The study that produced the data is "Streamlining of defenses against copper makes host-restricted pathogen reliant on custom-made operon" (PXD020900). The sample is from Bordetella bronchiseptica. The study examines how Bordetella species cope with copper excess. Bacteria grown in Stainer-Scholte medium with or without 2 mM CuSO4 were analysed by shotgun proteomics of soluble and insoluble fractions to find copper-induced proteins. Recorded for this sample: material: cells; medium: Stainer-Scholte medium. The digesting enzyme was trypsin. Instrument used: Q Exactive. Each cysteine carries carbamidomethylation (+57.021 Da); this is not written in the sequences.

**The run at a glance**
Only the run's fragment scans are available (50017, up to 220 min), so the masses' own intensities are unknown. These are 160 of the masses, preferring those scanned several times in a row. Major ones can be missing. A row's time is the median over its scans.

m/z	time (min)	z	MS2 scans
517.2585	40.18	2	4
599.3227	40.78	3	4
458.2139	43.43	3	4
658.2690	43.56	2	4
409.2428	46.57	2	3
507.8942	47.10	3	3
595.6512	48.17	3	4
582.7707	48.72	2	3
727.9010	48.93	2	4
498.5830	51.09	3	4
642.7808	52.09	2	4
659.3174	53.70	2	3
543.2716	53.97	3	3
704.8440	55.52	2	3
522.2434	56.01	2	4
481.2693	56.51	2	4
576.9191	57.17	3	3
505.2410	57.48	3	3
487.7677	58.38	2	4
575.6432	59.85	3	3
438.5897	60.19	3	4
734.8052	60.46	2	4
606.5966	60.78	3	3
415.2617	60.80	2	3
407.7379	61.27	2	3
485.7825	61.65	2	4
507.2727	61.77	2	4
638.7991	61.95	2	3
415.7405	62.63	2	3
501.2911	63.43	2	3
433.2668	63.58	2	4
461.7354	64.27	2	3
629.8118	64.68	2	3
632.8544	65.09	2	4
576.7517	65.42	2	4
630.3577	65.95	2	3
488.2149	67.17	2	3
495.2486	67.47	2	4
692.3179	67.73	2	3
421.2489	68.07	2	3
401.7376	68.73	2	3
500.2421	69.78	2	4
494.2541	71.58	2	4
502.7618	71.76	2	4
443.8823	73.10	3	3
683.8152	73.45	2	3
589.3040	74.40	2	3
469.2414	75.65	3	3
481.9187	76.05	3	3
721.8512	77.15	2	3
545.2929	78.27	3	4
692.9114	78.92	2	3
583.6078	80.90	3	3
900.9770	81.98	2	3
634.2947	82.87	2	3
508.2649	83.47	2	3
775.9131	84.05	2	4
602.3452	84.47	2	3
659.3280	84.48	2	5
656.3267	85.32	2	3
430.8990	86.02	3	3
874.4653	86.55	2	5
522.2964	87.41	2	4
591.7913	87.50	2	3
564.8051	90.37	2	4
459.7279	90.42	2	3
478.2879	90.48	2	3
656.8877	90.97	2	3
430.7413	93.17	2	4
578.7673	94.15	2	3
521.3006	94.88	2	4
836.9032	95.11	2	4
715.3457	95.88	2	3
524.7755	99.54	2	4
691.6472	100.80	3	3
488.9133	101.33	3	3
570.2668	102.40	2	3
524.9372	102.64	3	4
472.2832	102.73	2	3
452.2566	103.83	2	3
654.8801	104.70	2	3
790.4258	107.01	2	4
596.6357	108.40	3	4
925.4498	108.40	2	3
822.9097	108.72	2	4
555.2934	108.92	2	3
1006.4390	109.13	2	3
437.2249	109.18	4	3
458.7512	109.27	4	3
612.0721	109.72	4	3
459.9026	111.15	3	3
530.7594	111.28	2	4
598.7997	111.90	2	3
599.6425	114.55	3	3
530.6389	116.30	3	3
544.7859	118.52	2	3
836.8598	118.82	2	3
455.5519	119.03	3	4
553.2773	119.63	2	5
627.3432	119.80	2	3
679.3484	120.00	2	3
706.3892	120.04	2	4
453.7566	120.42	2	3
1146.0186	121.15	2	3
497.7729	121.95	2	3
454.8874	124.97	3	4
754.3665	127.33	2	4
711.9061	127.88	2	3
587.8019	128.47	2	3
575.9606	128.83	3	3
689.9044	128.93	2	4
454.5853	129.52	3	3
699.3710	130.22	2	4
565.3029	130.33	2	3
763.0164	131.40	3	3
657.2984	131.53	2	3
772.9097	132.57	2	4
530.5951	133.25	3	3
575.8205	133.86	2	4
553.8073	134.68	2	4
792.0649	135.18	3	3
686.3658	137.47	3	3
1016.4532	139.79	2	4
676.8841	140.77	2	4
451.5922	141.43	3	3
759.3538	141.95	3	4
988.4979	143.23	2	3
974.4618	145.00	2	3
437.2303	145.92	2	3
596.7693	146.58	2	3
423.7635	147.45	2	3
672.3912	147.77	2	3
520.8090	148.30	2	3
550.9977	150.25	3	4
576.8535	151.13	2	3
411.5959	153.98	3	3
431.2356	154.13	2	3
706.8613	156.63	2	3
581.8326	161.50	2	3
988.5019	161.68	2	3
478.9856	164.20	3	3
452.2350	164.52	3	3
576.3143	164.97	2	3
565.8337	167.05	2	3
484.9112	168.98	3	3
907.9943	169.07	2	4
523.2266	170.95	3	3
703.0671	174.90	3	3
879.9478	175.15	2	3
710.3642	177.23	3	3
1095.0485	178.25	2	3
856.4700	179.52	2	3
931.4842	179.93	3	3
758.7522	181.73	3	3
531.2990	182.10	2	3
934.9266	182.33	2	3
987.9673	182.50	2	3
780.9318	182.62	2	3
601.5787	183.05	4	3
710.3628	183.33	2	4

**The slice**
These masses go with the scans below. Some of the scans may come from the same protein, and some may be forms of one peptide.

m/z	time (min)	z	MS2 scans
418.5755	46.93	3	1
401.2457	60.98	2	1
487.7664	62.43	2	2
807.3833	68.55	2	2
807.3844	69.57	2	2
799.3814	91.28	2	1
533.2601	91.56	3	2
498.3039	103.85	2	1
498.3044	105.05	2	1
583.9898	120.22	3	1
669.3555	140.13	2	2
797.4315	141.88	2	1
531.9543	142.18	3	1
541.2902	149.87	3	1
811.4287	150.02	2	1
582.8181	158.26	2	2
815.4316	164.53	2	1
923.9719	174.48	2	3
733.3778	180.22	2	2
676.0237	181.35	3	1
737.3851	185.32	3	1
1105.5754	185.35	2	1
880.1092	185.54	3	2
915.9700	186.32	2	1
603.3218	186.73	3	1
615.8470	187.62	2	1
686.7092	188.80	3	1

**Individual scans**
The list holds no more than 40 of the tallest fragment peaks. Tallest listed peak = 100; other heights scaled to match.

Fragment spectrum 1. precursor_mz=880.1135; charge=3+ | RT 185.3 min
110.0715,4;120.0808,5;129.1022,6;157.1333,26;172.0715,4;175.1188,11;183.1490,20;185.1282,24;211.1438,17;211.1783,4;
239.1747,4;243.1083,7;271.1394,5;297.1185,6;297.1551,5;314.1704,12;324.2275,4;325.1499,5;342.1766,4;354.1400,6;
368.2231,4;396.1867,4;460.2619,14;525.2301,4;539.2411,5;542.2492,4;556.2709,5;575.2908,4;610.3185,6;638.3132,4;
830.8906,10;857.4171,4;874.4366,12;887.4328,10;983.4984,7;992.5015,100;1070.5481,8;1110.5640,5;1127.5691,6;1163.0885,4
Assignments: y(18)++ at 992.5015; a(2) at 157.1333; b(2) at 185.1282; internal-PI-CO at 183.1490; internal-PI at 211.1438; y(3) at 460.2619; y(7) at 874.4366; b(3) at 314.1704; y(1) at 175.1188; y(15)++ at 830.8906; y(16)++ at 887.4328; y(20)++ at 1070.5481; y(18)-H2O++ at 983.4984; internal-ANG at 243.1083; y(21)++ at 1127.5691; b(6)-NH3 at 539.2411; b(6) at 556.2709; internal-NGV at 271.1394; y(22)++ at 1163.0885; internal-PII at 324.2275; internal-NG at 172.0715; y(4) at 575.2908; internal-ANGV at 342.1766; b(7)-NH3 at 638.3132; internal-PESID at 542.2492; y(7)-NH3 at 857.4171
Best hit: ALEANGVPIIGTSPESIDVAEDRER
Est. probability: 99%
Not ruled out: nothing close

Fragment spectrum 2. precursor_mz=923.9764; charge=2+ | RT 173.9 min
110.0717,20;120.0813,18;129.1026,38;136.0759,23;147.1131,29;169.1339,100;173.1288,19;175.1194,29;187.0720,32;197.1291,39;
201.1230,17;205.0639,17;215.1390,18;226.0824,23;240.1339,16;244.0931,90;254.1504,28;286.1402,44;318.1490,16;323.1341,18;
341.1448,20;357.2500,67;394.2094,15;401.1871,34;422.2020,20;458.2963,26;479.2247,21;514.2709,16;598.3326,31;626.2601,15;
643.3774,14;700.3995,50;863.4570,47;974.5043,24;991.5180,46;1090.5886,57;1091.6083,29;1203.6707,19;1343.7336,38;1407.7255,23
Assignments: internal-PV-CO at 169.1339; b(2) at 244.0931; y(3) at 357.2500; y(10) at 1090.5886; y(7) at 700.3995; y(8) at 863.4570; y(9) at 991.5180; internal-PV at 197.1291; y(13)-CH4SO at 1343.7336; y(1)-H2O at 129.1026; internal-PVGM(ox) at 401.1871; y(1) at 147.1131; internal-PVG at 254.1504; y(4) at 458.2963; y(9)-NH3 at 974.5043; y(13) at 1407.7255; immonium Y at 136.0759; b(2)-H2O at 226.0824; b(5)-H2O at 479.2247; b(3) at 341.1448; b(4)-H2O at 422.2020; y(11) at 1203.6707; b(3)-H2O at 323.1341; internal-GM(ox) at 205.0639; internal-GM(ox)I at 318.1490; internal-PVGM(ox)I at 514.2709; b(6)-H2O at 626.2601; y(6) at 643.3774
Best hit: ENPVGM(ox)IVQYGGQTPLK
Est. probability: 99%
Not ruled out: nothing close

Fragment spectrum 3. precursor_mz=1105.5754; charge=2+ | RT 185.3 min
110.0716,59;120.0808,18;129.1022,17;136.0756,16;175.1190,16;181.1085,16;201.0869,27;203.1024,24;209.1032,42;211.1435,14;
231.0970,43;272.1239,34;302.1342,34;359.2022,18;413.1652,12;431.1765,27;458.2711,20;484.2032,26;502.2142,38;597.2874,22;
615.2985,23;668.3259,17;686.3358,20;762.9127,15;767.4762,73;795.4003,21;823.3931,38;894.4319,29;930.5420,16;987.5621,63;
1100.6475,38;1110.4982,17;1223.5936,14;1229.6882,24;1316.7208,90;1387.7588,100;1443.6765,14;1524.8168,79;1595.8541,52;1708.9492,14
Assignments: y(13) at 1387.7588; y(12) at 1316.7208; y(14) at 1524.8168; y(7) at 767.4762; y(9) at 987.5621; immonium H at 110.0716; y(15) at 1595.8541; b(2) at 231.0970; internal-AH at 209.1032; b(5) at 502.2142; b(8) at 823.3931; y(10) at 1100.6475; b(3) at 302.1342; internal-AEA at 272.1239; b(9) at 894.4319; internal-EA at 201.0869; b(4) at 431.1765; b(5)-H2O at 484.2032; y(2) at 203.1024; y(11) at 1229.6882; b(6) at 615.2985; b(6)-H2O at 597.2874; a(8) at 795.4003; b(7) at 686.3358; y(4) at 458.2711; y(3) at 359.2022; b(7)-H2O at 668.3259; b(11) at 1110.4982; immonium Y at 136.0756; internal-AH-CO at 181.1085; y(8) at 930.5420; y(14)++ at 762.9127; y(16) at 1708.9492; internal-PL at 211.1435; b(12) at 1223.5936; b(14) at 1443.6765; b(4)-H2O at 413.1652
Best hit: TEAEALAHASEIGYPLVVRPS
Est. probability: 99%
Not ruled out: nothing close

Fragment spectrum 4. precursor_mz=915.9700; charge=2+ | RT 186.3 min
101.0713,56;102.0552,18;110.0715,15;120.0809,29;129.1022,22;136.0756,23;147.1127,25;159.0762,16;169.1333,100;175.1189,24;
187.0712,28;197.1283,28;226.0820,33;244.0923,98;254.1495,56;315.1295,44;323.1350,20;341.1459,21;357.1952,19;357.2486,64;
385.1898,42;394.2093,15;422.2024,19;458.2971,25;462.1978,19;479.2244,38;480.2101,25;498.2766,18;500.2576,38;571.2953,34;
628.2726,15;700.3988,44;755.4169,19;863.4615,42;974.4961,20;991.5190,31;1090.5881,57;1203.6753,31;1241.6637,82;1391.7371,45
Compared with scan 2, this peptide measures about 16.01 Da lighter. The peaks in common include scan 2's y(1), y(3), y(4), y(7), y(8), y(9), y(10) and y(11). Shifted by that mass: scan 2's y(13) to 1391.7371.
Assignments: internal-PV-CO at 169.1333; b(2) at 244.0923; y(3) at 357.2486; y(10) at 1090.5881; internal-PVG at 254.1495; immonium Q at 101.0713; y(13) at 1391.7371; y(7) at 700.3988; internal-PVGM at 385.1898; y(8) at 863.4615; b(5)-H2O at 479.2244; b(2)-H2O at 226.0820; y(9) at 991.5190; y(11) at 1203.6753; internal-PV at 197.1283; y(1) at 147.1127; b(5)-NH3 at 480.2101; y(4) at 458.2971; immonium Y at 136.0756; y(1)-H2O at 129.1022; b(3) at 341.1459; y(9)-NH3 at 974.4961; b(3)-H2O at 323.1350; b(4)-H2O at 422.2024; a(1) at 102.0552; internal-PVGMI at 498.2766; b(6) at 628.2726
Best hit: ENPVGMIVQYGGQTPLK
Est. probability: 99%
Not ruled out: nothing close

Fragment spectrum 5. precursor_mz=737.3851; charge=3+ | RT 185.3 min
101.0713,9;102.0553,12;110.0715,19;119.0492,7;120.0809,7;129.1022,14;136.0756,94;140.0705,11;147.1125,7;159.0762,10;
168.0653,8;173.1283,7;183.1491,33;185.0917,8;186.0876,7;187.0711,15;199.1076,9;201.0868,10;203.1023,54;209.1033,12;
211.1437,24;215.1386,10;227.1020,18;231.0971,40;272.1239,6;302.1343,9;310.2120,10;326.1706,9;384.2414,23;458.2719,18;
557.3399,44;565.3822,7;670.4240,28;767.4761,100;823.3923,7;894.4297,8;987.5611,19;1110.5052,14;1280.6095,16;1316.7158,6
Same neutral mass as scan 3, in a different charge state and at about the same time. Recurring here: that scan's b(8), b(9), b(11), y(2), y(4), y(7), y(9) and y(12).
Assignments: y(7) at 767.4761; immonium Y at 136.0756; y(2) at 203.1023; y(5) at 557.3399; b(2) at 231.0971; internal-PL-CO at 183.1491; y(6) at 670.4240; internal-PL at 211.1437; y(7)++ at 384.2414; immonium H at 110.0715; y(9) at 987.5611; y(4) at 458.2719; b(13) at 1280.6095; b(11) at 1110.5052; immonium E at 102.0553; internal-AH at 209.1033; internal-PLV at 310.2120; internal-AS at 159.0762; internal-EA at 201.0868; b(3) at 302.1343; y(2)-H2O at 185.0917; b(9) at 894.4297; b(8) at 823.3923; internal-PLVVR at 565.3822; y(12) at 1316.7158; internal-AEA at 272.1239
Best hit: TEAEALAHASEIGYPLVVRPS
Est. probability: 99%
Not ruled out: nothing close

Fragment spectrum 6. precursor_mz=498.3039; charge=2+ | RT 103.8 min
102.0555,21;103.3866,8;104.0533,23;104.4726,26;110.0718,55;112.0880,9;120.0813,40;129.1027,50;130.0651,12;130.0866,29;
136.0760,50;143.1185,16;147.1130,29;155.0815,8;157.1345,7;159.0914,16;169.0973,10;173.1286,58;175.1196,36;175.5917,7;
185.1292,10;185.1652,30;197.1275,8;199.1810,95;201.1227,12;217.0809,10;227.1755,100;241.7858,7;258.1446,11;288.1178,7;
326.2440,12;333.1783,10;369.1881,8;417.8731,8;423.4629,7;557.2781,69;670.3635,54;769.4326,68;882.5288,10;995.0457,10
Assignments: b(2) at 227.1755; a(2) at 199.1810; y(6) at 557.2781; y(8) at 769.4326; y(7) at 670.3635; y(1) at 175.1196; b(3) at 326.2440; immonium R-NH3 at 112.0880; y(3)-NH3 at 369.1881; internal-GP at 155.0815
Best hit: IIVLGGGPNR
Est. probability: 99%
Not ruled out: nothing close

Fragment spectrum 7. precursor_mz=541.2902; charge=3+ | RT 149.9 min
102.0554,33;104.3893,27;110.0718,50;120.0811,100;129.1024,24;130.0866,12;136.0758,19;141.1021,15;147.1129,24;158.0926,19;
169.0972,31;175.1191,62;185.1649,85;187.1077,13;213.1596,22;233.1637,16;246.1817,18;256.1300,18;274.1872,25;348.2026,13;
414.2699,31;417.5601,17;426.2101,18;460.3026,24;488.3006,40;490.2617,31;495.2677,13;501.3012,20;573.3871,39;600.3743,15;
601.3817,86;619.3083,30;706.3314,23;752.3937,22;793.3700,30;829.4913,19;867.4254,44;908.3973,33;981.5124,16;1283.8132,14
Assignments: immonium F at 120.0811; b(5) at 601.3817; y(1) at 175.1191; b(4) at 488.3006; a(5) at 573.3871; immonium E at 102.0554; y(8) at 908.3973; y(4) at 490.2617; y(5) at 619.3083; y(7) at 793.3700; y(2) at 274.1872; a(4) at 460.3026; y(6) at 706.3314; y(1)-NH3 at 158.0926; b(7) at 829.4913
Best hit: RLAFLLDSSESEVR
Est. probability: 99%
Not ruled out: nothing close

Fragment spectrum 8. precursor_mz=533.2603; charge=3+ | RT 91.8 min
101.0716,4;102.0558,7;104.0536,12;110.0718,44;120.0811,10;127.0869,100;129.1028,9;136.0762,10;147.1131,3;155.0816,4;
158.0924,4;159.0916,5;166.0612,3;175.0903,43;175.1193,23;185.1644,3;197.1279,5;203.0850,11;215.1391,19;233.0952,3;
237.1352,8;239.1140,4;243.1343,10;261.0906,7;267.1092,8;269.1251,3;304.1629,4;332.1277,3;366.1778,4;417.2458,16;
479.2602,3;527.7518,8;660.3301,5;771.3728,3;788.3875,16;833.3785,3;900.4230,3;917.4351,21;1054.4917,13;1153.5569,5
Assignments: immonium H at 110.0718; a(2) at 175.0903; y(1) at 175.1193; y(7) at 917.4351; internal-EI-CO at 215.1391; y(3) at 417.2458; y(6) at 788.3875; y(8) at 1054.4917; immonium M at 104.0536; b(2) at 203.0850; internal-EI at 243.1343; internal-VH at 237.1352; internal-HE at 267.1092; y(8)++ at 527.7518; internal-ME at 261.0906; immonium E at 102.0558; y(9) at 1153.5569; y(5) at 660.3301; internal-HE-CO at 239.1140; immonium Q at 101.0716; internal-VHE at 366.1778; y(1)-NH3 at 158.0924; y(2) at 304.1629; y(6)-NH3 at 771.3728; internal-ME-CO at 233.0952; internal-EIVH at 479.2602; b(3) at 332.1277
Best hit: AMEIVHEQQDLER
Est. probability: 99%
Not ruled out: nothing close

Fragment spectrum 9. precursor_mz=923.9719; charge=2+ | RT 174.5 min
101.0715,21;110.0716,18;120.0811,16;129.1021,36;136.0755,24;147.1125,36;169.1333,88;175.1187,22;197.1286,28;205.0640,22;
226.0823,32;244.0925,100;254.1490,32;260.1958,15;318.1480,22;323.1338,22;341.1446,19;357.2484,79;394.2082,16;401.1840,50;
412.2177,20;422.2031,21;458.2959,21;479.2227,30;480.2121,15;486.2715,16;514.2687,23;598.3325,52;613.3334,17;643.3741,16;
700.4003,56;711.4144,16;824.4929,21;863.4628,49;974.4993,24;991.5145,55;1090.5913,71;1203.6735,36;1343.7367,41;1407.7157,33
The same precursor as scan 2. Recurring here: that scan's y(4), y(6), y(7), y(8), y(9), y(10), y(11) and y(13).
Assignments: b(2) at 244.0925; internal-PV-CO at 169.1333; y(3) at 357.2484; y(10) at 1090.5913; y(7) at 700.4003; y(9) at 991.5145; internal-PVGM(ox) at 401.1840; y(8) at 863.4628; y(13)-CH4SO at 1343.7367; y(11) at 1203.6735; y(1) at 147.1125; y(1)-H2O at 129.1021; y(13) at 1407.7157; b(2)-H2O at 226.0823; internal-PVG at 254.1490; b(5)-H2O at 479.2227; internal-PV at 197.1286; immonium Y at 136.0755; y(9)-NH3 at 974.4993; internal-PVGM(ox)I at 514.2687; b(3)-H2O at 323.1338; internal-GM(ox) at 205.0640; internal-GM(ox)I at 318.1480; immonium Q at 101.0715; y(4) at 458.2959; b(4)-H2O at 422.2031; b(3) at 341.1446; internal-PVGM(ox)IV at 613.3334; y(6) at 643.3741; b(5)-NH3 at 480.2121; y(2) at 260.1958
Best hit: ENPVGM(ox)IVQYGGQTPLK
Est. probability: 99%
Not ruled out: nothing close

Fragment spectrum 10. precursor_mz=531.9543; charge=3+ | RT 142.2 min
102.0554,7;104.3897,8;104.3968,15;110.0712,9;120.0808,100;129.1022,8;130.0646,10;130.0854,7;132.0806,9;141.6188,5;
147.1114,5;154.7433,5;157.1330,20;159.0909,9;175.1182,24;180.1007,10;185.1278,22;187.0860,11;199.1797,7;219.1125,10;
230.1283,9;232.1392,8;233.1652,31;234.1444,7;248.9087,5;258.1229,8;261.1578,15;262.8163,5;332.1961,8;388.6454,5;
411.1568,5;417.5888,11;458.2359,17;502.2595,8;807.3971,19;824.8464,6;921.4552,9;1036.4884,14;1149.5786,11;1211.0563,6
Assignments: immonium F at 120.0808; b(2) at 185.1278; a(2) at 157.1330; y(9) at 1036.4884; y(10) at 1149.5786; y(8) at 921.4552; b(3) at 332.1961; y(1)-H2O at 129.1022; immonium E at 102.0554; y(1)-NH3 at 130.0854; y(1) at 147.1114
Best hit: LAFLLDSSESEVRK
Est. probability: 90%
Not ruled out: nothing close

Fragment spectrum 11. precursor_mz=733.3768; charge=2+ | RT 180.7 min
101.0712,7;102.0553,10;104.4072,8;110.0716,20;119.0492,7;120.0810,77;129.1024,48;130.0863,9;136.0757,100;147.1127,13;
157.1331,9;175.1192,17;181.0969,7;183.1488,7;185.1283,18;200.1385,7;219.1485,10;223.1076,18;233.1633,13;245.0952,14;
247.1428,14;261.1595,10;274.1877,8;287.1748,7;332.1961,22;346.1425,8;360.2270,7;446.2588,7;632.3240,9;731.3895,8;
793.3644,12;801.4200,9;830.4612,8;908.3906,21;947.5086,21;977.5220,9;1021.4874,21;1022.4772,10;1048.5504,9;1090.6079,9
Against scan 10, this peptide measures about 128.10 Da lighter. Shared peaks include that scan's b(2) and b(3). Shifted by that mass: that scan's y(8) to 793.3644 (y(7) here), y(9) to 908.3906 (y(8) here), y(10) to 1021.4874 (y(9) here).
Assignments: immonium F at 120.0810; b(3) at 332.1961; y(9) at 1021.4874; y(8) at 908.3906; b(2) at 185.1283; y(1) at 175.1192; y(7) at 793.3644; immonium E at 102.0553; a(2) at 157.1331; y(11)-H2O++ at 632.3240; y(2) at 274.1877
Best hit: LAFLLDSSESEVR
Est. probability: 99%
Not ruled out: nothing close

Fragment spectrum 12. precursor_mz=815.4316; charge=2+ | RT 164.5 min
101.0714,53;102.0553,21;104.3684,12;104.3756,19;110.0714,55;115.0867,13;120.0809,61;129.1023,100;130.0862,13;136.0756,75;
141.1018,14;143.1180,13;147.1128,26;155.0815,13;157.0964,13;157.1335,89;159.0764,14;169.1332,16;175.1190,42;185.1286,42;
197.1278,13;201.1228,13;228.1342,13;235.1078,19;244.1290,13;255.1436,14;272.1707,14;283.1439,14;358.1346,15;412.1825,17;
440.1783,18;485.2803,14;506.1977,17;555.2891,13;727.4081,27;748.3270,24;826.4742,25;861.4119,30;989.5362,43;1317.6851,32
Assignments: a(2) at 157.1335; immonium Y at 136.0756; immonium Q at 101.0714; y(8) at 989.5362; y(1) at 175.1190; b(2) at 185.1286; y(12) at 1317.6851; y(6) at 727.4081; y(7) at 826.4742; immonium E at 102.0553; internal-QGGD at 358.1346; y(2) at 272.1707; y(4) at 485.2803; y(2)-NH3 at 255.1436
Best hit: AIQGGDVYVLEVNPR
Est. probability: 99%
Not ruled out: nothing close

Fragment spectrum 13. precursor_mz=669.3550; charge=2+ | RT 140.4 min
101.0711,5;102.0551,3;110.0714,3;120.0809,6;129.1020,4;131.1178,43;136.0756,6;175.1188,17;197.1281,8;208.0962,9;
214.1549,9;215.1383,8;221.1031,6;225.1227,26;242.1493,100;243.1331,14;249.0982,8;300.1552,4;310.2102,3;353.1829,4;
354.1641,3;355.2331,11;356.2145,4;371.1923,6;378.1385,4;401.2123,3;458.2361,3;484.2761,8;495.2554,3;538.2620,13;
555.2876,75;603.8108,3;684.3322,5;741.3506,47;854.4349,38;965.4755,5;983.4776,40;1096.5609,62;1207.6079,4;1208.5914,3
Assignments: b(2) at 242.1493; y(5) at 555.2876; y(10) at 1096.5609; y(7) at 741.3506; y(9) at 983.4776; y(8) at 854.4349; b(2)-NH3 at 225.1227; y(1) at 175.1188; internal-IE at 243.1331; y(5)-NH3 at 538.2620; b(3) at 355.2331; a(2) at 214.1549; b(4) at 484.2761; internal-IE-CO at 215.1383; internal-QIE at 371.1923; y(6) at 684.3322; immonium Q at 101.0711; y(9)-H2O at 965.4755; internal-ELG at 300.1552; internal-IEL at 356.2145; internal-QIE-H2O at 353.1829; immonium E at 102.0551; y(4) at 458.2361; y(11)-H2O++ at 603.8108; y(3) at 401.2123
Best hit: LQIELGEPGPER
Est. probability: 99%
Not ruled out: nothing close

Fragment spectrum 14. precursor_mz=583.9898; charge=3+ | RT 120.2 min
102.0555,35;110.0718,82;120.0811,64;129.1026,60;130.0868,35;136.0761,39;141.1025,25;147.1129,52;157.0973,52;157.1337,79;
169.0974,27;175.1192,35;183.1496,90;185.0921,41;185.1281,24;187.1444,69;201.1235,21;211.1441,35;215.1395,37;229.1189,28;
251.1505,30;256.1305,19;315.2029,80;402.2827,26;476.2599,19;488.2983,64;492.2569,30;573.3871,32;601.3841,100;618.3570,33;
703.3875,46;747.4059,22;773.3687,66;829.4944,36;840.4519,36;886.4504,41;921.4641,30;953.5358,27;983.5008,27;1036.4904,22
Compared with scan 7, the neutral mass is about 128.10 Da heavier. Recurring here: scan 7's b(4), b(5) and b(7). Shifted by that mass: scan 7's y(2) to 402.2827 (y(3) here), y(4) to 618.3570 (y(5) here), y(5) to 747.4059 (y(6) here), y(7) to 921.4641 (y(8) here), y(8) to 1036.4904 (y(9) here).
Assignments: b(5) at 601.3841; immonium F at 120.0811; b(4) at 488.2983; y(1)-H2O at 129.1026; y(1) at 147.1129; b(7) at 829.4944; y(1)-NH3 at 130.0868; immonium E at 102.0555; y(5) at 618.3570; a(5) at 573.3871; y(8) at 921.4641; y(3) at 402.2827; y(9) at 1036.4904; y(6) at 747.4059
Best hit: RLAFLLDSSESEVRK
Est. probability: 99%
Not ruled out: nothing close

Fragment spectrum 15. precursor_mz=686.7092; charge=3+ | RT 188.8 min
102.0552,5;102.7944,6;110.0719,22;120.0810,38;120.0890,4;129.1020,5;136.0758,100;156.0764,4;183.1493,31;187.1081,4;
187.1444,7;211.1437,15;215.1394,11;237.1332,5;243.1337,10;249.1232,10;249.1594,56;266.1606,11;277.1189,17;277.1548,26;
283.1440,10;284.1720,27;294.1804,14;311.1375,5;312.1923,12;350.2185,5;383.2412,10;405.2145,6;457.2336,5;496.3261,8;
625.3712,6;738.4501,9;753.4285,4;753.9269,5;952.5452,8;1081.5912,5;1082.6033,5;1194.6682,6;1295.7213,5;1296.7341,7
Assignments: immonium Y at 136.0758; a(2) at 249.1594; immonium F at 120.0810; internal-PL-CO at 183.1493; y(2) at 284.1720; b(2) at 277.1548; immonium H at 110.0719; internal-FE at 277.1189; internal-PL at 211.1437; internal-PLT-H2O at 294.1804; internal-PLT at 312.1923; y(2)-H2O at 266.1606; internal-LT at 215.1394; internal-YF-CO at 283.1440; y(3) at 383.2412; internal-LE at 243.1337; internal-FE-CO at 249.1232; y(6) at 738.4501; y(8) at 952.5452; y(4) at 496.3261; internal-LT-CO at 187.1444; y(11) isotope at 1296.7341; y(5) at 625.3712; y(10) at 1194.6682; y(9) isotope at 1082.6033; internal-VH at 237.1332; y(1)-H2O at 129.1020; y(13)++ isotope at 753.9269; internal-IVH at 350.2185; internal-YF at 311.1375; y(9) at 1081.5912; y(11) at 1295.7213; immonium E at 102.0552; y(13)++ at 753.4285
Best hit: LYFEPLTLEDVLEIVHK
Est. probability: 99%
Not ruled out: nothing close

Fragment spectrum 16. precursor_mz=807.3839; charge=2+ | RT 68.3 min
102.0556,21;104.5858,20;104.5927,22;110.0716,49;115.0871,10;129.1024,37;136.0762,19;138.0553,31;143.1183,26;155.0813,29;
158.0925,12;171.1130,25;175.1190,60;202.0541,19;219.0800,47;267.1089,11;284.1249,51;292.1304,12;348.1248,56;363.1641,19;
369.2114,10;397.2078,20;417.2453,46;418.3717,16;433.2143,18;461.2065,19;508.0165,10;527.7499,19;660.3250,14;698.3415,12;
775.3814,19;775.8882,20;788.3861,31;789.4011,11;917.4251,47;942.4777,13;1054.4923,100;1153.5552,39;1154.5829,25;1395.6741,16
Compared with scan 8, the neutral mass is about 15.99 Da heavier. Shared peaks include that scan's y(1), y(3), y(5), y(6), y(7), y(8), y(8)++ and y(9). Shifted by that mass: that scan's b(2) to 219.0800, b(3) to 348.1248.
Assignments: y(8) at 1054.4923; y(1) at 175.1190; b(3) at 348.1248; b(3)-CH4SO at 284.1249; immonium H at 110.0716; y(7) at 917.4251; b(2) at 219.0800; y(3) at 417.2453; y(9) at 1153.5552; y(6) at 788.3861; b(2)-CH4SO at 155.0813; immonium E at 102.0556; parent-CH4SO++ isotope at 775.8882; b(4)-CH4SO at 397.2078; b(4) at 461.2065; y(8)++ at 527.7499; parent-CH4SO++ at 775.3814; a(4) at 433.2143; y(11) at 1395.6741; y(5) at 660.3250; y(11)++ at 698.3415; y(1)-NH3 at 158.0925; internal-HE at 267.1089
Best hit: AM(ox)EIVHEQQDLER
Est. probability: 99%
Not ruled out: nothing close

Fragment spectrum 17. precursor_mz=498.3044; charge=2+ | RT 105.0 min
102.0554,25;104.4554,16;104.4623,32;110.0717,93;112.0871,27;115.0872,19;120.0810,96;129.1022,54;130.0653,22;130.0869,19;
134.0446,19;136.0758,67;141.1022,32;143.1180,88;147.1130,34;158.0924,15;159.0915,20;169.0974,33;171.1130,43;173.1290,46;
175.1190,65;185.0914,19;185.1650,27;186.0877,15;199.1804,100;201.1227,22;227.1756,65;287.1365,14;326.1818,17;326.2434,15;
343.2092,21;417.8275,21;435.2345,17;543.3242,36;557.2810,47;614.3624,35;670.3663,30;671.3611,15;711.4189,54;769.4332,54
Same precursor as scan 6. The peaks in common include that scan's b(2), b(3), y(1), y(6), y(7) and y(8).
Assignments: a(2) at 199.1804; y(1) at 175.1190; b(2) at 227.1756; y(8) at 769.4332; y(6) at 557.2810; y(7) at 670.3663; immonium R-NH3 at 112.0871; y(1)-NH3 at 158.0924; b(3) at 326.2434
Best hit: IIVLGGGPNR
Est. probability: 90%
Not ruled out: nothing close
Another precursor seems to contribute: GLDPASLPAR/2 at m/z 498.78, with b(2) at 171.1130; y(3) at 343.2092; y(5) at 543.3242; y(6) at 614.3624; y(7) at 711.4189

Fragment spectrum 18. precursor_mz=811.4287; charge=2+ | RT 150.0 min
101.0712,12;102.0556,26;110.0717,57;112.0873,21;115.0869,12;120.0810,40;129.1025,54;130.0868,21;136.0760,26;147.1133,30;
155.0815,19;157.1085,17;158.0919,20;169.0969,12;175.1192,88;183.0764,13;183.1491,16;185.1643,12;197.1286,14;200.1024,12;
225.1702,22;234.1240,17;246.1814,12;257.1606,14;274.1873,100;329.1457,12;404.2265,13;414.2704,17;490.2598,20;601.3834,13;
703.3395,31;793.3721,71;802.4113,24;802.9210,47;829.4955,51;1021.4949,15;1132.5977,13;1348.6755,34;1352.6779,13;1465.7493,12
Same neutral mass as scan 7, in a different charge state and at about the same time. Recurring here: that scan's b(5), b(7), y(1), y(2), y(4) and y(7).
Assignments: y(2) at 274.1873; y(1) at 175.1192; y(7) at 793.3721; b(7) at 829.4955; parent-NH3++ at 802.9210; immonium F at 120.0810; b(12) at 1348.6755; immonium E at 102.0556; parent-H2O++ at 802.4113; immonium R-NH3 at 112.0873; y(4) at 490.2598; y(1)-NH3 at 158.0919; y(1)-H2O at 157.1085; y(9) at 1021.4949; y(2)-NH3 at 257.1606; b(10) at 1132.5977; b(5) at 601.3834; y(12) at 1352.6779; y(13) at 1465.7493
Best hit: RLAFLLDSSESEVR
Est. probability: 99%
Not ruled out: nothing close

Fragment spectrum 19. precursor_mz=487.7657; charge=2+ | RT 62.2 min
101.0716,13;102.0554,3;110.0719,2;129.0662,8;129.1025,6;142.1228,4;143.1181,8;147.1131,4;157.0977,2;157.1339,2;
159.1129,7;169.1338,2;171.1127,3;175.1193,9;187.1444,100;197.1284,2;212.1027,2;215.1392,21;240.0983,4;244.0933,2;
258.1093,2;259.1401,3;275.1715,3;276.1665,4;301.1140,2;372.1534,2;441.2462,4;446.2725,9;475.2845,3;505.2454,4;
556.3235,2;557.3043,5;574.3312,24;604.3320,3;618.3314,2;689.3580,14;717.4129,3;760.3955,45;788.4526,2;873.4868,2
Assignments: a(2) at 187.1444; y(7) at 760.3955; y(5) at 574.3312; b(2) at 215.1392; y(6) at 689.3580; immonium Q at 101.0716; y(1) at 175.1193; y(4) at 446.2725; internal-GI-CO at 143.1181; y(5)-NH3 at 557.3043; y(2) at 276.1665; y(2)-NH3 at 259.1401; internal-GI at 171.1127; internal-ADQG at 372.1534; y(8) at 873.4868; y(5)-H2O at 556.3235; b(2)-H2O at 197.1284; internal-DQ at 244.0933; internal-DQG at 301.1140
Best hit: TLADQGITR
Est. probability: 99%
Not ruled out: nothing close

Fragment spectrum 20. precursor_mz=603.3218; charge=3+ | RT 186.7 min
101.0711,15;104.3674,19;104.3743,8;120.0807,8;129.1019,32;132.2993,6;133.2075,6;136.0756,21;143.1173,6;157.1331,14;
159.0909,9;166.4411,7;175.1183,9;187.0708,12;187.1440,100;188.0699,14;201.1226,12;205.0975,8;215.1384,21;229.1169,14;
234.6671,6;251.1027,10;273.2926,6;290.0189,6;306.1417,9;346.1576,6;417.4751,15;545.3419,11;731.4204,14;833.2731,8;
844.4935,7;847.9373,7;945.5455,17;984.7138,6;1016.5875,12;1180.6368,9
Assignments: a(2) at 187.1440; immonium Y at 136.0756; b(2) at 215.1384; y(7) at 945.5455; y(5) at 731.4204; internal-DL at 229.1169; internal-AD at 187.0708; y(8) at 1016.5875; internal-DL-CO at 201.1226; y(4) at 545.3419; y(1) at 175.1183; immonium W at 159.0909; y(6) at 844.4935
Best hit: TLADLDYATLWELKR
Est. probability: 99%
Not ruled out: nothing close

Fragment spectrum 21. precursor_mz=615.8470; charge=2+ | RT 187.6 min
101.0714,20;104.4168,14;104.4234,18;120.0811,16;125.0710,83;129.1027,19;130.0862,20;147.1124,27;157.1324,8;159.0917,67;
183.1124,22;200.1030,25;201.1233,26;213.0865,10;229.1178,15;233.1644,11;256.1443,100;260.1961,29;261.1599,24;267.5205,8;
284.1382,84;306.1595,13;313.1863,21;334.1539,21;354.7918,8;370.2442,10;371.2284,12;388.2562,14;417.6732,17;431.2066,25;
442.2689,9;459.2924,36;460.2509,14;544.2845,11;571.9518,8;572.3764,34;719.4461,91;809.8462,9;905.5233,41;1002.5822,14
Assignments: internal-PW-CO at 256.1443; y(6) at 719.4461; internal-PW at 284.1382; immonium W at 159.0917; y(7) at 905.5233; y(4) at 459.2924; y(5) at 572.3764; y(2) at 260.1961; y(1) at 147.1124; a(2) at 201.1233; internal-AQ at 200.1030; internal-PWF at 431.2066; internal-FL at 261.1599; internal-LAQ at 313.1863; internal-WF at 334.1539; immonium Q at 101.0714; y(1)-NH3 at 130.0862; y(1)-H2O at 129.1027; immonium F at 120.0811; b(2) at 229.1178; y(8) at 1002.5822; y(3) at 388.2562; internal-WF-CO at 306.1595; y(3)-NH3 at 371.2284; internal-FL-CO at 233.1644; y(3)-H2O at 370.2442; internal-DP at 213.0865; y(4)-NH3 at 442.2689
Best hit: IDPWFLAQIK
Est. probability: 99%
Not ruled out: nothing close

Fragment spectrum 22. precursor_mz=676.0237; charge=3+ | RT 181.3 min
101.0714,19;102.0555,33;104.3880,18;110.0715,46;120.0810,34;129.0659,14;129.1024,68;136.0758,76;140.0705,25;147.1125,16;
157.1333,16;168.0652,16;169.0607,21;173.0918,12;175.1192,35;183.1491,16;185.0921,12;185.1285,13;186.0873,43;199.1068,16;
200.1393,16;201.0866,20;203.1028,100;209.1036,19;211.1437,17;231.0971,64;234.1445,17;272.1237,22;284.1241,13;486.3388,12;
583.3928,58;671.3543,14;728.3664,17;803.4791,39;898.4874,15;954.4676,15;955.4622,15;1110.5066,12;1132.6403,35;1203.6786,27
Compared with scan 5, this peptide measures about 184.08 Da lighter. Shared peaks include that scan's b(2) and b(11). Moved by the same mass: that scan's y(6) to 486.3388 (y(4) here), y(7) to 583.3928 (y(5) here), y(9) to 803.4791 (y(7) here), y(12) to 1132.6403 (y(10) here).
Assignments: a(2) at 203.1028; immonium Y at 136.0758; b(2) at 231.0971; y(5) at 583.3928; immonium H at 110.0715; y(7) at 803.4791; y(10) at 1132.6403; y(1) at 175.1192; immonium E at 102.0555; y(11) at 1203.6786; internal-AEA at 272.1237; internal-EA at 201.0866; internal-AH at 209.1036; internal-PL at 211.1437; internal-PL-CO at 183.1491; internal-AL-CO at 157.1333; y(17)++ at 898.4874; b(3)-H2O at 284.1241; internal-AL at 185.1285; internal-EA-CO at 173.0918; b(11) at 1110.5066; y(4) at 486.3388
Best hit: TEAEALAHASEIGYPLVVR
Est. probability: 90%
Not ruled out: nothing close

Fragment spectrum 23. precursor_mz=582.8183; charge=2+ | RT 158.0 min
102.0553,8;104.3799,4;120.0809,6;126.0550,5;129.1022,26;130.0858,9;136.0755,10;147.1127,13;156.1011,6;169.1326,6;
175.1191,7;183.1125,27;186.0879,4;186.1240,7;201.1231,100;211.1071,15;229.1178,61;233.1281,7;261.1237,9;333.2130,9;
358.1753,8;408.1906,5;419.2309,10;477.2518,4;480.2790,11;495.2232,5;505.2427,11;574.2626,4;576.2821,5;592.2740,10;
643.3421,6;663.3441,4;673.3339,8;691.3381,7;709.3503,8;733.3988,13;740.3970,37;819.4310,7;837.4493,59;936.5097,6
Assignments: a(2) at 201.1231; b(2) at 229.1178; y(7) at 837.4493; y(6) at 740.3970; y(1)-H2O at 129.1022; b(2)-H2O at 211.1071; y(1) at 147.1127; internal-PPYF at 505.2427; y(4) at 480.2790; immonium Y at 136.0755; y(7)++ at 419.2309; internal-PPYFS at 592.2740; y(3) at 333.2130; internal-PY at 261.1237; y(1)-NH3 at 130.0858; a(1) at 102.0553; internal-PPY at 358.1753; internal-PY-CO at 233.1281; y(7)-H2O at 819.4310; immonium F at 120.0809; y(8) at 936.5097; y(5) at 643.3421; internal-PYF at 408.1906; internal-PYFS at 495.2232
Best hit: EVVPPYFSVK
Est. probability: 99%
Not ruled out: nothing close

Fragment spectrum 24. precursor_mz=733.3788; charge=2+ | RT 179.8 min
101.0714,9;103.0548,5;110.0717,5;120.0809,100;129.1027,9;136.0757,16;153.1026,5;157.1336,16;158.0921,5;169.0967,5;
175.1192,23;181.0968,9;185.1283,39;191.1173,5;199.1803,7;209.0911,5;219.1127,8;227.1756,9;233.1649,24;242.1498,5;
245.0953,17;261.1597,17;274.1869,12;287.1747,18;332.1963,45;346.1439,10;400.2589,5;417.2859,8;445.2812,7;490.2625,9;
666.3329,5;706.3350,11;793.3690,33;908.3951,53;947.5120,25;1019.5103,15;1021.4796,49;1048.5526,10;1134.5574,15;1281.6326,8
Same precursor as scan 11. Shared peaks include that scan's b(2), b(3), y(1), y(2), y(7), y(8) and y(9).
Assignments: immonium F at 120.0809; y(8) at 908.3951; y(9) at 1021.4796; b(3) at 332.1963; b(2) at 185.1283; y(7) at 793.3690; internal-FL-CO at 233.1649; y(1) at 175.1192; internal-FL at 261.1597; a(2) at 157.1336; y(10) at 1134.5574; y(2) at 274.1869; y(6) at 706.3350; internal-LL at 227.1756; y(4) at 490.2625; internal-AF at 219.1127; a(4) at 417.2859; y(11) at 1281.6326; internal-LL-CO at 199.1803; b(4) at 445.2812; internal-AF-CO at 191.1173; y(1)-NH3 at 158.0921
Best hit: LAFLLDSSESEVR
Est. probability: 99%
Not ruled out: nothing close

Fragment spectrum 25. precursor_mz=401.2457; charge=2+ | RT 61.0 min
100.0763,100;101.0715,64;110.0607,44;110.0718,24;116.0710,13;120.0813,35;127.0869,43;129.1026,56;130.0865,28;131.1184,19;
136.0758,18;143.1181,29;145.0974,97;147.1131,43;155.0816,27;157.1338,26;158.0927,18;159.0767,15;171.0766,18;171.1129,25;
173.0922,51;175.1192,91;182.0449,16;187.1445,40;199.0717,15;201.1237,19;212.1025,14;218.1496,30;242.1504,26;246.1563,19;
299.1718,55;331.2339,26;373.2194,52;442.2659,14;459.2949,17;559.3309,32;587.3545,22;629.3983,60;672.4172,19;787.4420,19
Assignments: a(2) at 145.0974; immonium Q at 101.0715; y(6) at 629.3983; y(1)-H2O at 129.1026; internal-GLQ at 299.1718; b(2) at 173.0922; y(1) at 147.1131; y(2) at 218.1496; y(1)-NH3 at 130.0865; b(2)-H2O at 155.0816; y(3) at 331.2339; y(2)-NH3 at 201.1237; y(4) at 459.2949; y(4)-NH3 at 442.2659; b(3)-H2O at 212.1025
Best hit: ATGLQLAK
Est. probability: 99%
Not ruled out: nothing close

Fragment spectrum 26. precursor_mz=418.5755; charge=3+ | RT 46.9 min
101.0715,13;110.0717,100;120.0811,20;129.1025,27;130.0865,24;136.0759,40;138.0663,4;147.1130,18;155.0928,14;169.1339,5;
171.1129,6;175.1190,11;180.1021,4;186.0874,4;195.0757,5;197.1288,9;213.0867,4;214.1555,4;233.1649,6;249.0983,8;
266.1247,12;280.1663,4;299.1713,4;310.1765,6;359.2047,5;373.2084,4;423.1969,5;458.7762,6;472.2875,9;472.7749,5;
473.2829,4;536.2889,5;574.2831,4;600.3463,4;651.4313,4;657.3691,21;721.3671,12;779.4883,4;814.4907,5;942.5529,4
Assignments: immonium H at 110.0717; immonium Y at 136.0759; y(1)-H2O at 129.1025; y(1)-NH3 at 130.0865; y(1) at 147.1130; immonium Q at 101.0715; b(2) at 266.1247; internal-PV at 197.1288; b(2)-NH3 at 249.0983; y(2) at 310.1765; internal-PV-CO at 169.1339; b(8)++ at 472.7749
Best hit: HQLNVRPVYK
Est. probability: 90%
Not ruled out: nothing close

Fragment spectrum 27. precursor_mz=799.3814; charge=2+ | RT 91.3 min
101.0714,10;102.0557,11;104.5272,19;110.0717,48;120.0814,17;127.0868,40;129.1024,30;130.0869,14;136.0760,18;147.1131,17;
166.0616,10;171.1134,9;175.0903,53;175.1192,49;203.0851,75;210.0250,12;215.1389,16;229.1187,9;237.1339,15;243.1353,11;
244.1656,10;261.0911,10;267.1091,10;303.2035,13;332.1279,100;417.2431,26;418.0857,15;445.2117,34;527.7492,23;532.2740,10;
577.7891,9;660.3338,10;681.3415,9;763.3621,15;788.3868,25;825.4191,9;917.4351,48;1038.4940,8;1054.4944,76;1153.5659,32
Same neutral mass as scan 8, in a different charge state. The peaks in common include that scan's y(1), y(3), y(5), y(6), y(7), y(8), y(8)++ and y(9).
Assignments: b(3) at 332.1279; y(8) at 1054.4944; b(2) at 203.0851; a(2) at 175.0903; y(1) at 175.1192; y(7) at 917.4351; immonium H at 110.0717; b(4) at 445.2117; y(9) at 1153.5659; y(3) at 417.2431; y(6) at 788.3868; y(8)++ at 527.7492; internal-EI-CO at 215.1389; internal-VH at 237.1339; immonium E at 102.0557; internal-EI at 243.1353; immonium Q at 101.0714; internal-ME at 261.0911; internal-HE at 267.1091; y(4) at 532.2740; y(5) at 660.3338; b(6) at 681.3415; internal-DL at 229.1187
Best hit: AMEIVHEQQDLER
Est. probability: 99%
Not ruled out: nothing close

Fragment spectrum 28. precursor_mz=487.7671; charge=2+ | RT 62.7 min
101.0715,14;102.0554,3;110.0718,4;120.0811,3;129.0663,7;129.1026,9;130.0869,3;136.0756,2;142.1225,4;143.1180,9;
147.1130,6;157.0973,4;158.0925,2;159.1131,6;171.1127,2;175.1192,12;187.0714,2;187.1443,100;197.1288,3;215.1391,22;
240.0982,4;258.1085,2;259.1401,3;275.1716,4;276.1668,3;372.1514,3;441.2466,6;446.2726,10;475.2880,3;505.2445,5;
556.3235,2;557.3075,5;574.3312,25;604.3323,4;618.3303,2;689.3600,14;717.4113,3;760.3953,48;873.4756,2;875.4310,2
The same precursor as scan 19. The peaks in common include that scan's b(2), y(1), y(2), y(4), y(5), y(6), y(7) and y(8).
Assignments: a(2) at 187.1443; y(7) at 760.3953; y(5) at 574.3312; b(2) at 215.1391; immonium Q at 101.0715; y(6) at 689.3600; y(1) at 175.1192; y(4) at 446.2726; internal-GI-CO at 143.1180; y(5)-NH3 at 557.3075; y(2) at 276.1668; b(2)-H2O at 197.1288; y(2)-NH3 at 259.1401; internal-ADQG at 372.1514; internal-AD at 187.0714; internal-GI at 171.1127; y(1)-NH3 at 158.0925; y(8) at 873.4756; y(5)-H2O at 556.3235
Best hit: TLADQGITR
Est. probability: 99%
Not ruled out: nothing close

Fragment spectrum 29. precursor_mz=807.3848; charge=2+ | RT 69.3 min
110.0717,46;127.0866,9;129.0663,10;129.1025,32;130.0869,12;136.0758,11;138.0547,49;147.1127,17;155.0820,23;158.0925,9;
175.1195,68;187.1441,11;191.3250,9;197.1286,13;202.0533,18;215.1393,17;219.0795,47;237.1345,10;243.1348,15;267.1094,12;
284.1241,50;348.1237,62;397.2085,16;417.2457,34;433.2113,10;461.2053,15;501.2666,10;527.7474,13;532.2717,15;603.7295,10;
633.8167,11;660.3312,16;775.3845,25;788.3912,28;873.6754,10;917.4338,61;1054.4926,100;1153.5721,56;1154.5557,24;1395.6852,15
The same precursor as scan 16. Shared peaks include scan 16's y(3), y(5), y(6), y(7), y(8), y(8)++, y(9) and y(11).
Assignments: y(8) at 1054.4926; y(1) at 175.1195; b(3) at 348.1237; y(7) at 917.4338; y(9) at 1153.5721; b(3)-CH4SO at 284.1241; b(2) at 219.0795; immonium H at 110.0717; y(3) at 417.2457; y(6) at 788.3912; parent-CH4SO++ at 775.3845; b(2)-CH4SO at 155.0820; internal-EI-CO at 215.1393; y(5) at 660.3312; b(4)-CH4SO at 397.2085; internal-EI at 243.1348; b(4) at 461.2053; y(11) at 1395.6852; y(4) at 532.2717; y(8)++ at 527.7474; internal-HE at 267.1094; internal-VH at 237.1345; a(4) at 433.2113; y(1)-NH3 at 158.0925
Best hit: AM(ox)EIVHEQQDLER
Est. probability: 99%
Not ruled out: nothing close

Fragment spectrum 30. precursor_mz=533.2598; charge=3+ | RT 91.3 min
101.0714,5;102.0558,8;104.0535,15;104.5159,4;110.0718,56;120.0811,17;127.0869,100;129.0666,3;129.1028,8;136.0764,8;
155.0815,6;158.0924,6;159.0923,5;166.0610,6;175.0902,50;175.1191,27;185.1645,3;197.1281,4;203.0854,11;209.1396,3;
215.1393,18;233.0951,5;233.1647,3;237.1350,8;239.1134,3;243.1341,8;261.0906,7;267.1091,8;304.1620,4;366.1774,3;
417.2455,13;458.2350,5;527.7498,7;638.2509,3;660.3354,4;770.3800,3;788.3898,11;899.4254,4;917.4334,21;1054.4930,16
Same precursor as scan 8. The peaks in common include that scan's y(1), y(2), y(3), y(5), y(6), y(7), y(8) and y(8)++.
Assignments: immonium H at 110.0718; a(2) at 175.0902; y(1) at 175.1191; y(7) at 917.4334; internal-EI-CO at 215.1393; y(8) at 1054.4930; immonium M at 104.0535; y(3) at 417.2455; b(2) at 203.0854; y(6) at 788.3898; internal-VH at 237.1350; internal-HE at 267.1091; internal-EI at 243.1341; immonium E at 102.0558; internal-ME at 261.0906; y(8)++ at 527.7498; y(1)-NH3 at 158.0924; internal-ME-CO at 233.0951; immonium Q at 101.0714; y(5) at 660.3354; y(2) at 304.1620; y(7)-H2O at 899.4254; internal-HE-CO at 239.1134; internal-VHE at 366.1774; internal-VH-CO at 209.1396; y(6)-H2O at 770.3800
Best hit: AMEIVHEQQDLER
Est. probability: 99%
Not ruled out: nothing close

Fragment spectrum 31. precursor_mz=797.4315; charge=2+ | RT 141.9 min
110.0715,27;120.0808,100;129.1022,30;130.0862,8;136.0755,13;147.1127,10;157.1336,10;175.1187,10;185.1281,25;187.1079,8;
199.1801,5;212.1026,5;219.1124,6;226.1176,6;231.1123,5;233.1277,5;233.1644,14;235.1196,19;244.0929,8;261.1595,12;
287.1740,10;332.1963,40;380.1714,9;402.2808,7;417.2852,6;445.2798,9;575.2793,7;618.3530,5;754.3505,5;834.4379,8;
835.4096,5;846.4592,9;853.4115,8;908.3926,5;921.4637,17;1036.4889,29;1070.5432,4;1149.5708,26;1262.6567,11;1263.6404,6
The same neutral mass as scan 10, at another charge and at about the same time. Recurring here: that scan's b(2), b(3), y(1), y(8), y(9) and y(10).
Assignments: immonium F at 120.0808; b(3) at 332.1963; y(1)-H2O at 129.1022; y(9) at 1036.4889; y(10) at 1149.5708; b(2) at 185.1281; y(8) at 921.4637; internal-FL-CO at 233.1644; internal-FL at 261.1595; y(11) at 1262.6567; y(1) at 147.1127; a(2) at 157.1336; b(4) at 445.2798; y(1)-NH3 at 130.0862; y(7) at 834.4379; y(3) at 402.2808; a(4) at 417.2852; internal-AF at 219.1124; y(5) at 618.3530
Best hit: LAFLLDSSESEVRK
Est. probability: 99%
Not ruled out: nothing close

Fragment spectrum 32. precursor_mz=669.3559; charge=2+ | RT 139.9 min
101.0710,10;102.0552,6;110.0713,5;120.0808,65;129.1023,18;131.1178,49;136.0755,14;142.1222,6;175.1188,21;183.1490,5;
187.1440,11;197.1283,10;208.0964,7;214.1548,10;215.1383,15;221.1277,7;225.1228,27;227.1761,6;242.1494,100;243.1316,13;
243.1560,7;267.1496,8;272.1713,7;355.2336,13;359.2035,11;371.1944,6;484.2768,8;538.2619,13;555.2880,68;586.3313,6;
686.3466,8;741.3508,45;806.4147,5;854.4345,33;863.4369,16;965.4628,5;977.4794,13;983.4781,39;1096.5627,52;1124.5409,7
The same precursor as scan 13. The peaks in common include scan 13's b(3), b(4), y(1), y(5), y(7), y(8), y(9) and y(10).
Assignments: b(2) at 242.1494; y(5) at 555.2880; y(10) at 1096.5627; y(7) at 741.3508; y(9) at 983.4781; y(8) at 854.4345; b(2)-NH3 at 225.1228; y(1) at 175.1188; internal-IE at 243.1316; y(5)-NH3 at 538.2619; b(3) at 355.2336; a(2) at 214.1548; immonium Q at 101.0710; b(4) at 484.2768; immonium E at 102.0552; internal-QIE at 371.1944; y(9)-H2O at 965.4628
Best hit: LQIELGEPGPER
Est. probability: 99%
Not ruled out: nothing close
Another precursor seems to contribute: LTFNGGYNISPR/2 at m/z 669.84, with b(2) at 215.1383; y(2) at 272.1713; y(3) at 359.2035; y(5) at 586.3313; y(7) at 806.4147; y(8) at 863.4369; y(9) at 977.4794; y(10) at 1124.5409

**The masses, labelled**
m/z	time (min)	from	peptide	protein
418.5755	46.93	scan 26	HQLNVRPVYK	carB
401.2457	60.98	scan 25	ATGLQLAK	carB
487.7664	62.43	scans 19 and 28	TLADQGITR	carB
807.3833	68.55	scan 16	AM(ox)EIVHEQQDLER	carB
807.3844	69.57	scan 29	AM(ox)EIVHEQQDLER	carB
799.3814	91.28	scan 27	AMEIVHEQQDLER	carB
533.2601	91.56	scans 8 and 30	AMEIVHEQQDLER	carB
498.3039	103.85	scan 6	IIVLGGGPNR	carB
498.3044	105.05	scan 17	IIVLGGGPNR	carB
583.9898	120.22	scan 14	RLAFLLDSSESEVRK	carB
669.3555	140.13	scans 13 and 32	LQIELGEPGPER	carB
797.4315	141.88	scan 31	LAFLLDSSESEVRK	carB
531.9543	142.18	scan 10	LAFLLDSSESEVRK	carB
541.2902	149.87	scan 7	RLAFLLDSSESEVR	carB
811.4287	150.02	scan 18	RLAFLLDSSESEVR	carB
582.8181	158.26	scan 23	EVVPPYFSVK	carB
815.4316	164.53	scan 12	AIQGGDVYVLEVNPR	carB
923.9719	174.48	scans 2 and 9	ENPVGM(ox)IVQYGGQTPLK	carB
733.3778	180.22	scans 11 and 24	LAFLLDSSESEVR	carB
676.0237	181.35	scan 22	TEAEALAHASEIGYPLVVR	carB
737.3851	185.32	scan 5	TEAEALAHASEIGYPLVVRPS	carB
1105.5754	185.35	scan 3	TEAEALAHASEIGYPLVVRPS	carB
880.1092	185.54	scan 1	ALEANGVPIIGTSPESIDVAEDRER	carB
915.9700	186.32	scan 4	ENPVGMIVQYGGQTPLK	carB
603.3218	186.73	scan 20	TLADLDYATLWELKR	carB
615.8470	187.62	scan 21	IDPWFLAQIK	carB
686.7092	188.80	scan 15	LYFEPLTLEDVLEIVHK	carB

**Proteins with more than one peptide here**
- Scans 1, 2, 3, 4, 5, 6, 7, 8, 9, 10, 11, 12, 13, 14, 15, 16, 17, 18, 19, 20, 21, 22, 23, 24, 25, 26, 27, 28, 29, 30, 31 and 32: 19 peptides of Carbamoyl phosphate synthase large chain (carB, A0ABR4R870). These scans cover residues 426-437, 460-469, 482-496, 503-517, 520-529, 563-572, 617-650, 654-678, 698-718, 725-737, 832-846, 857-864 and 874-892 of its 1080 residues.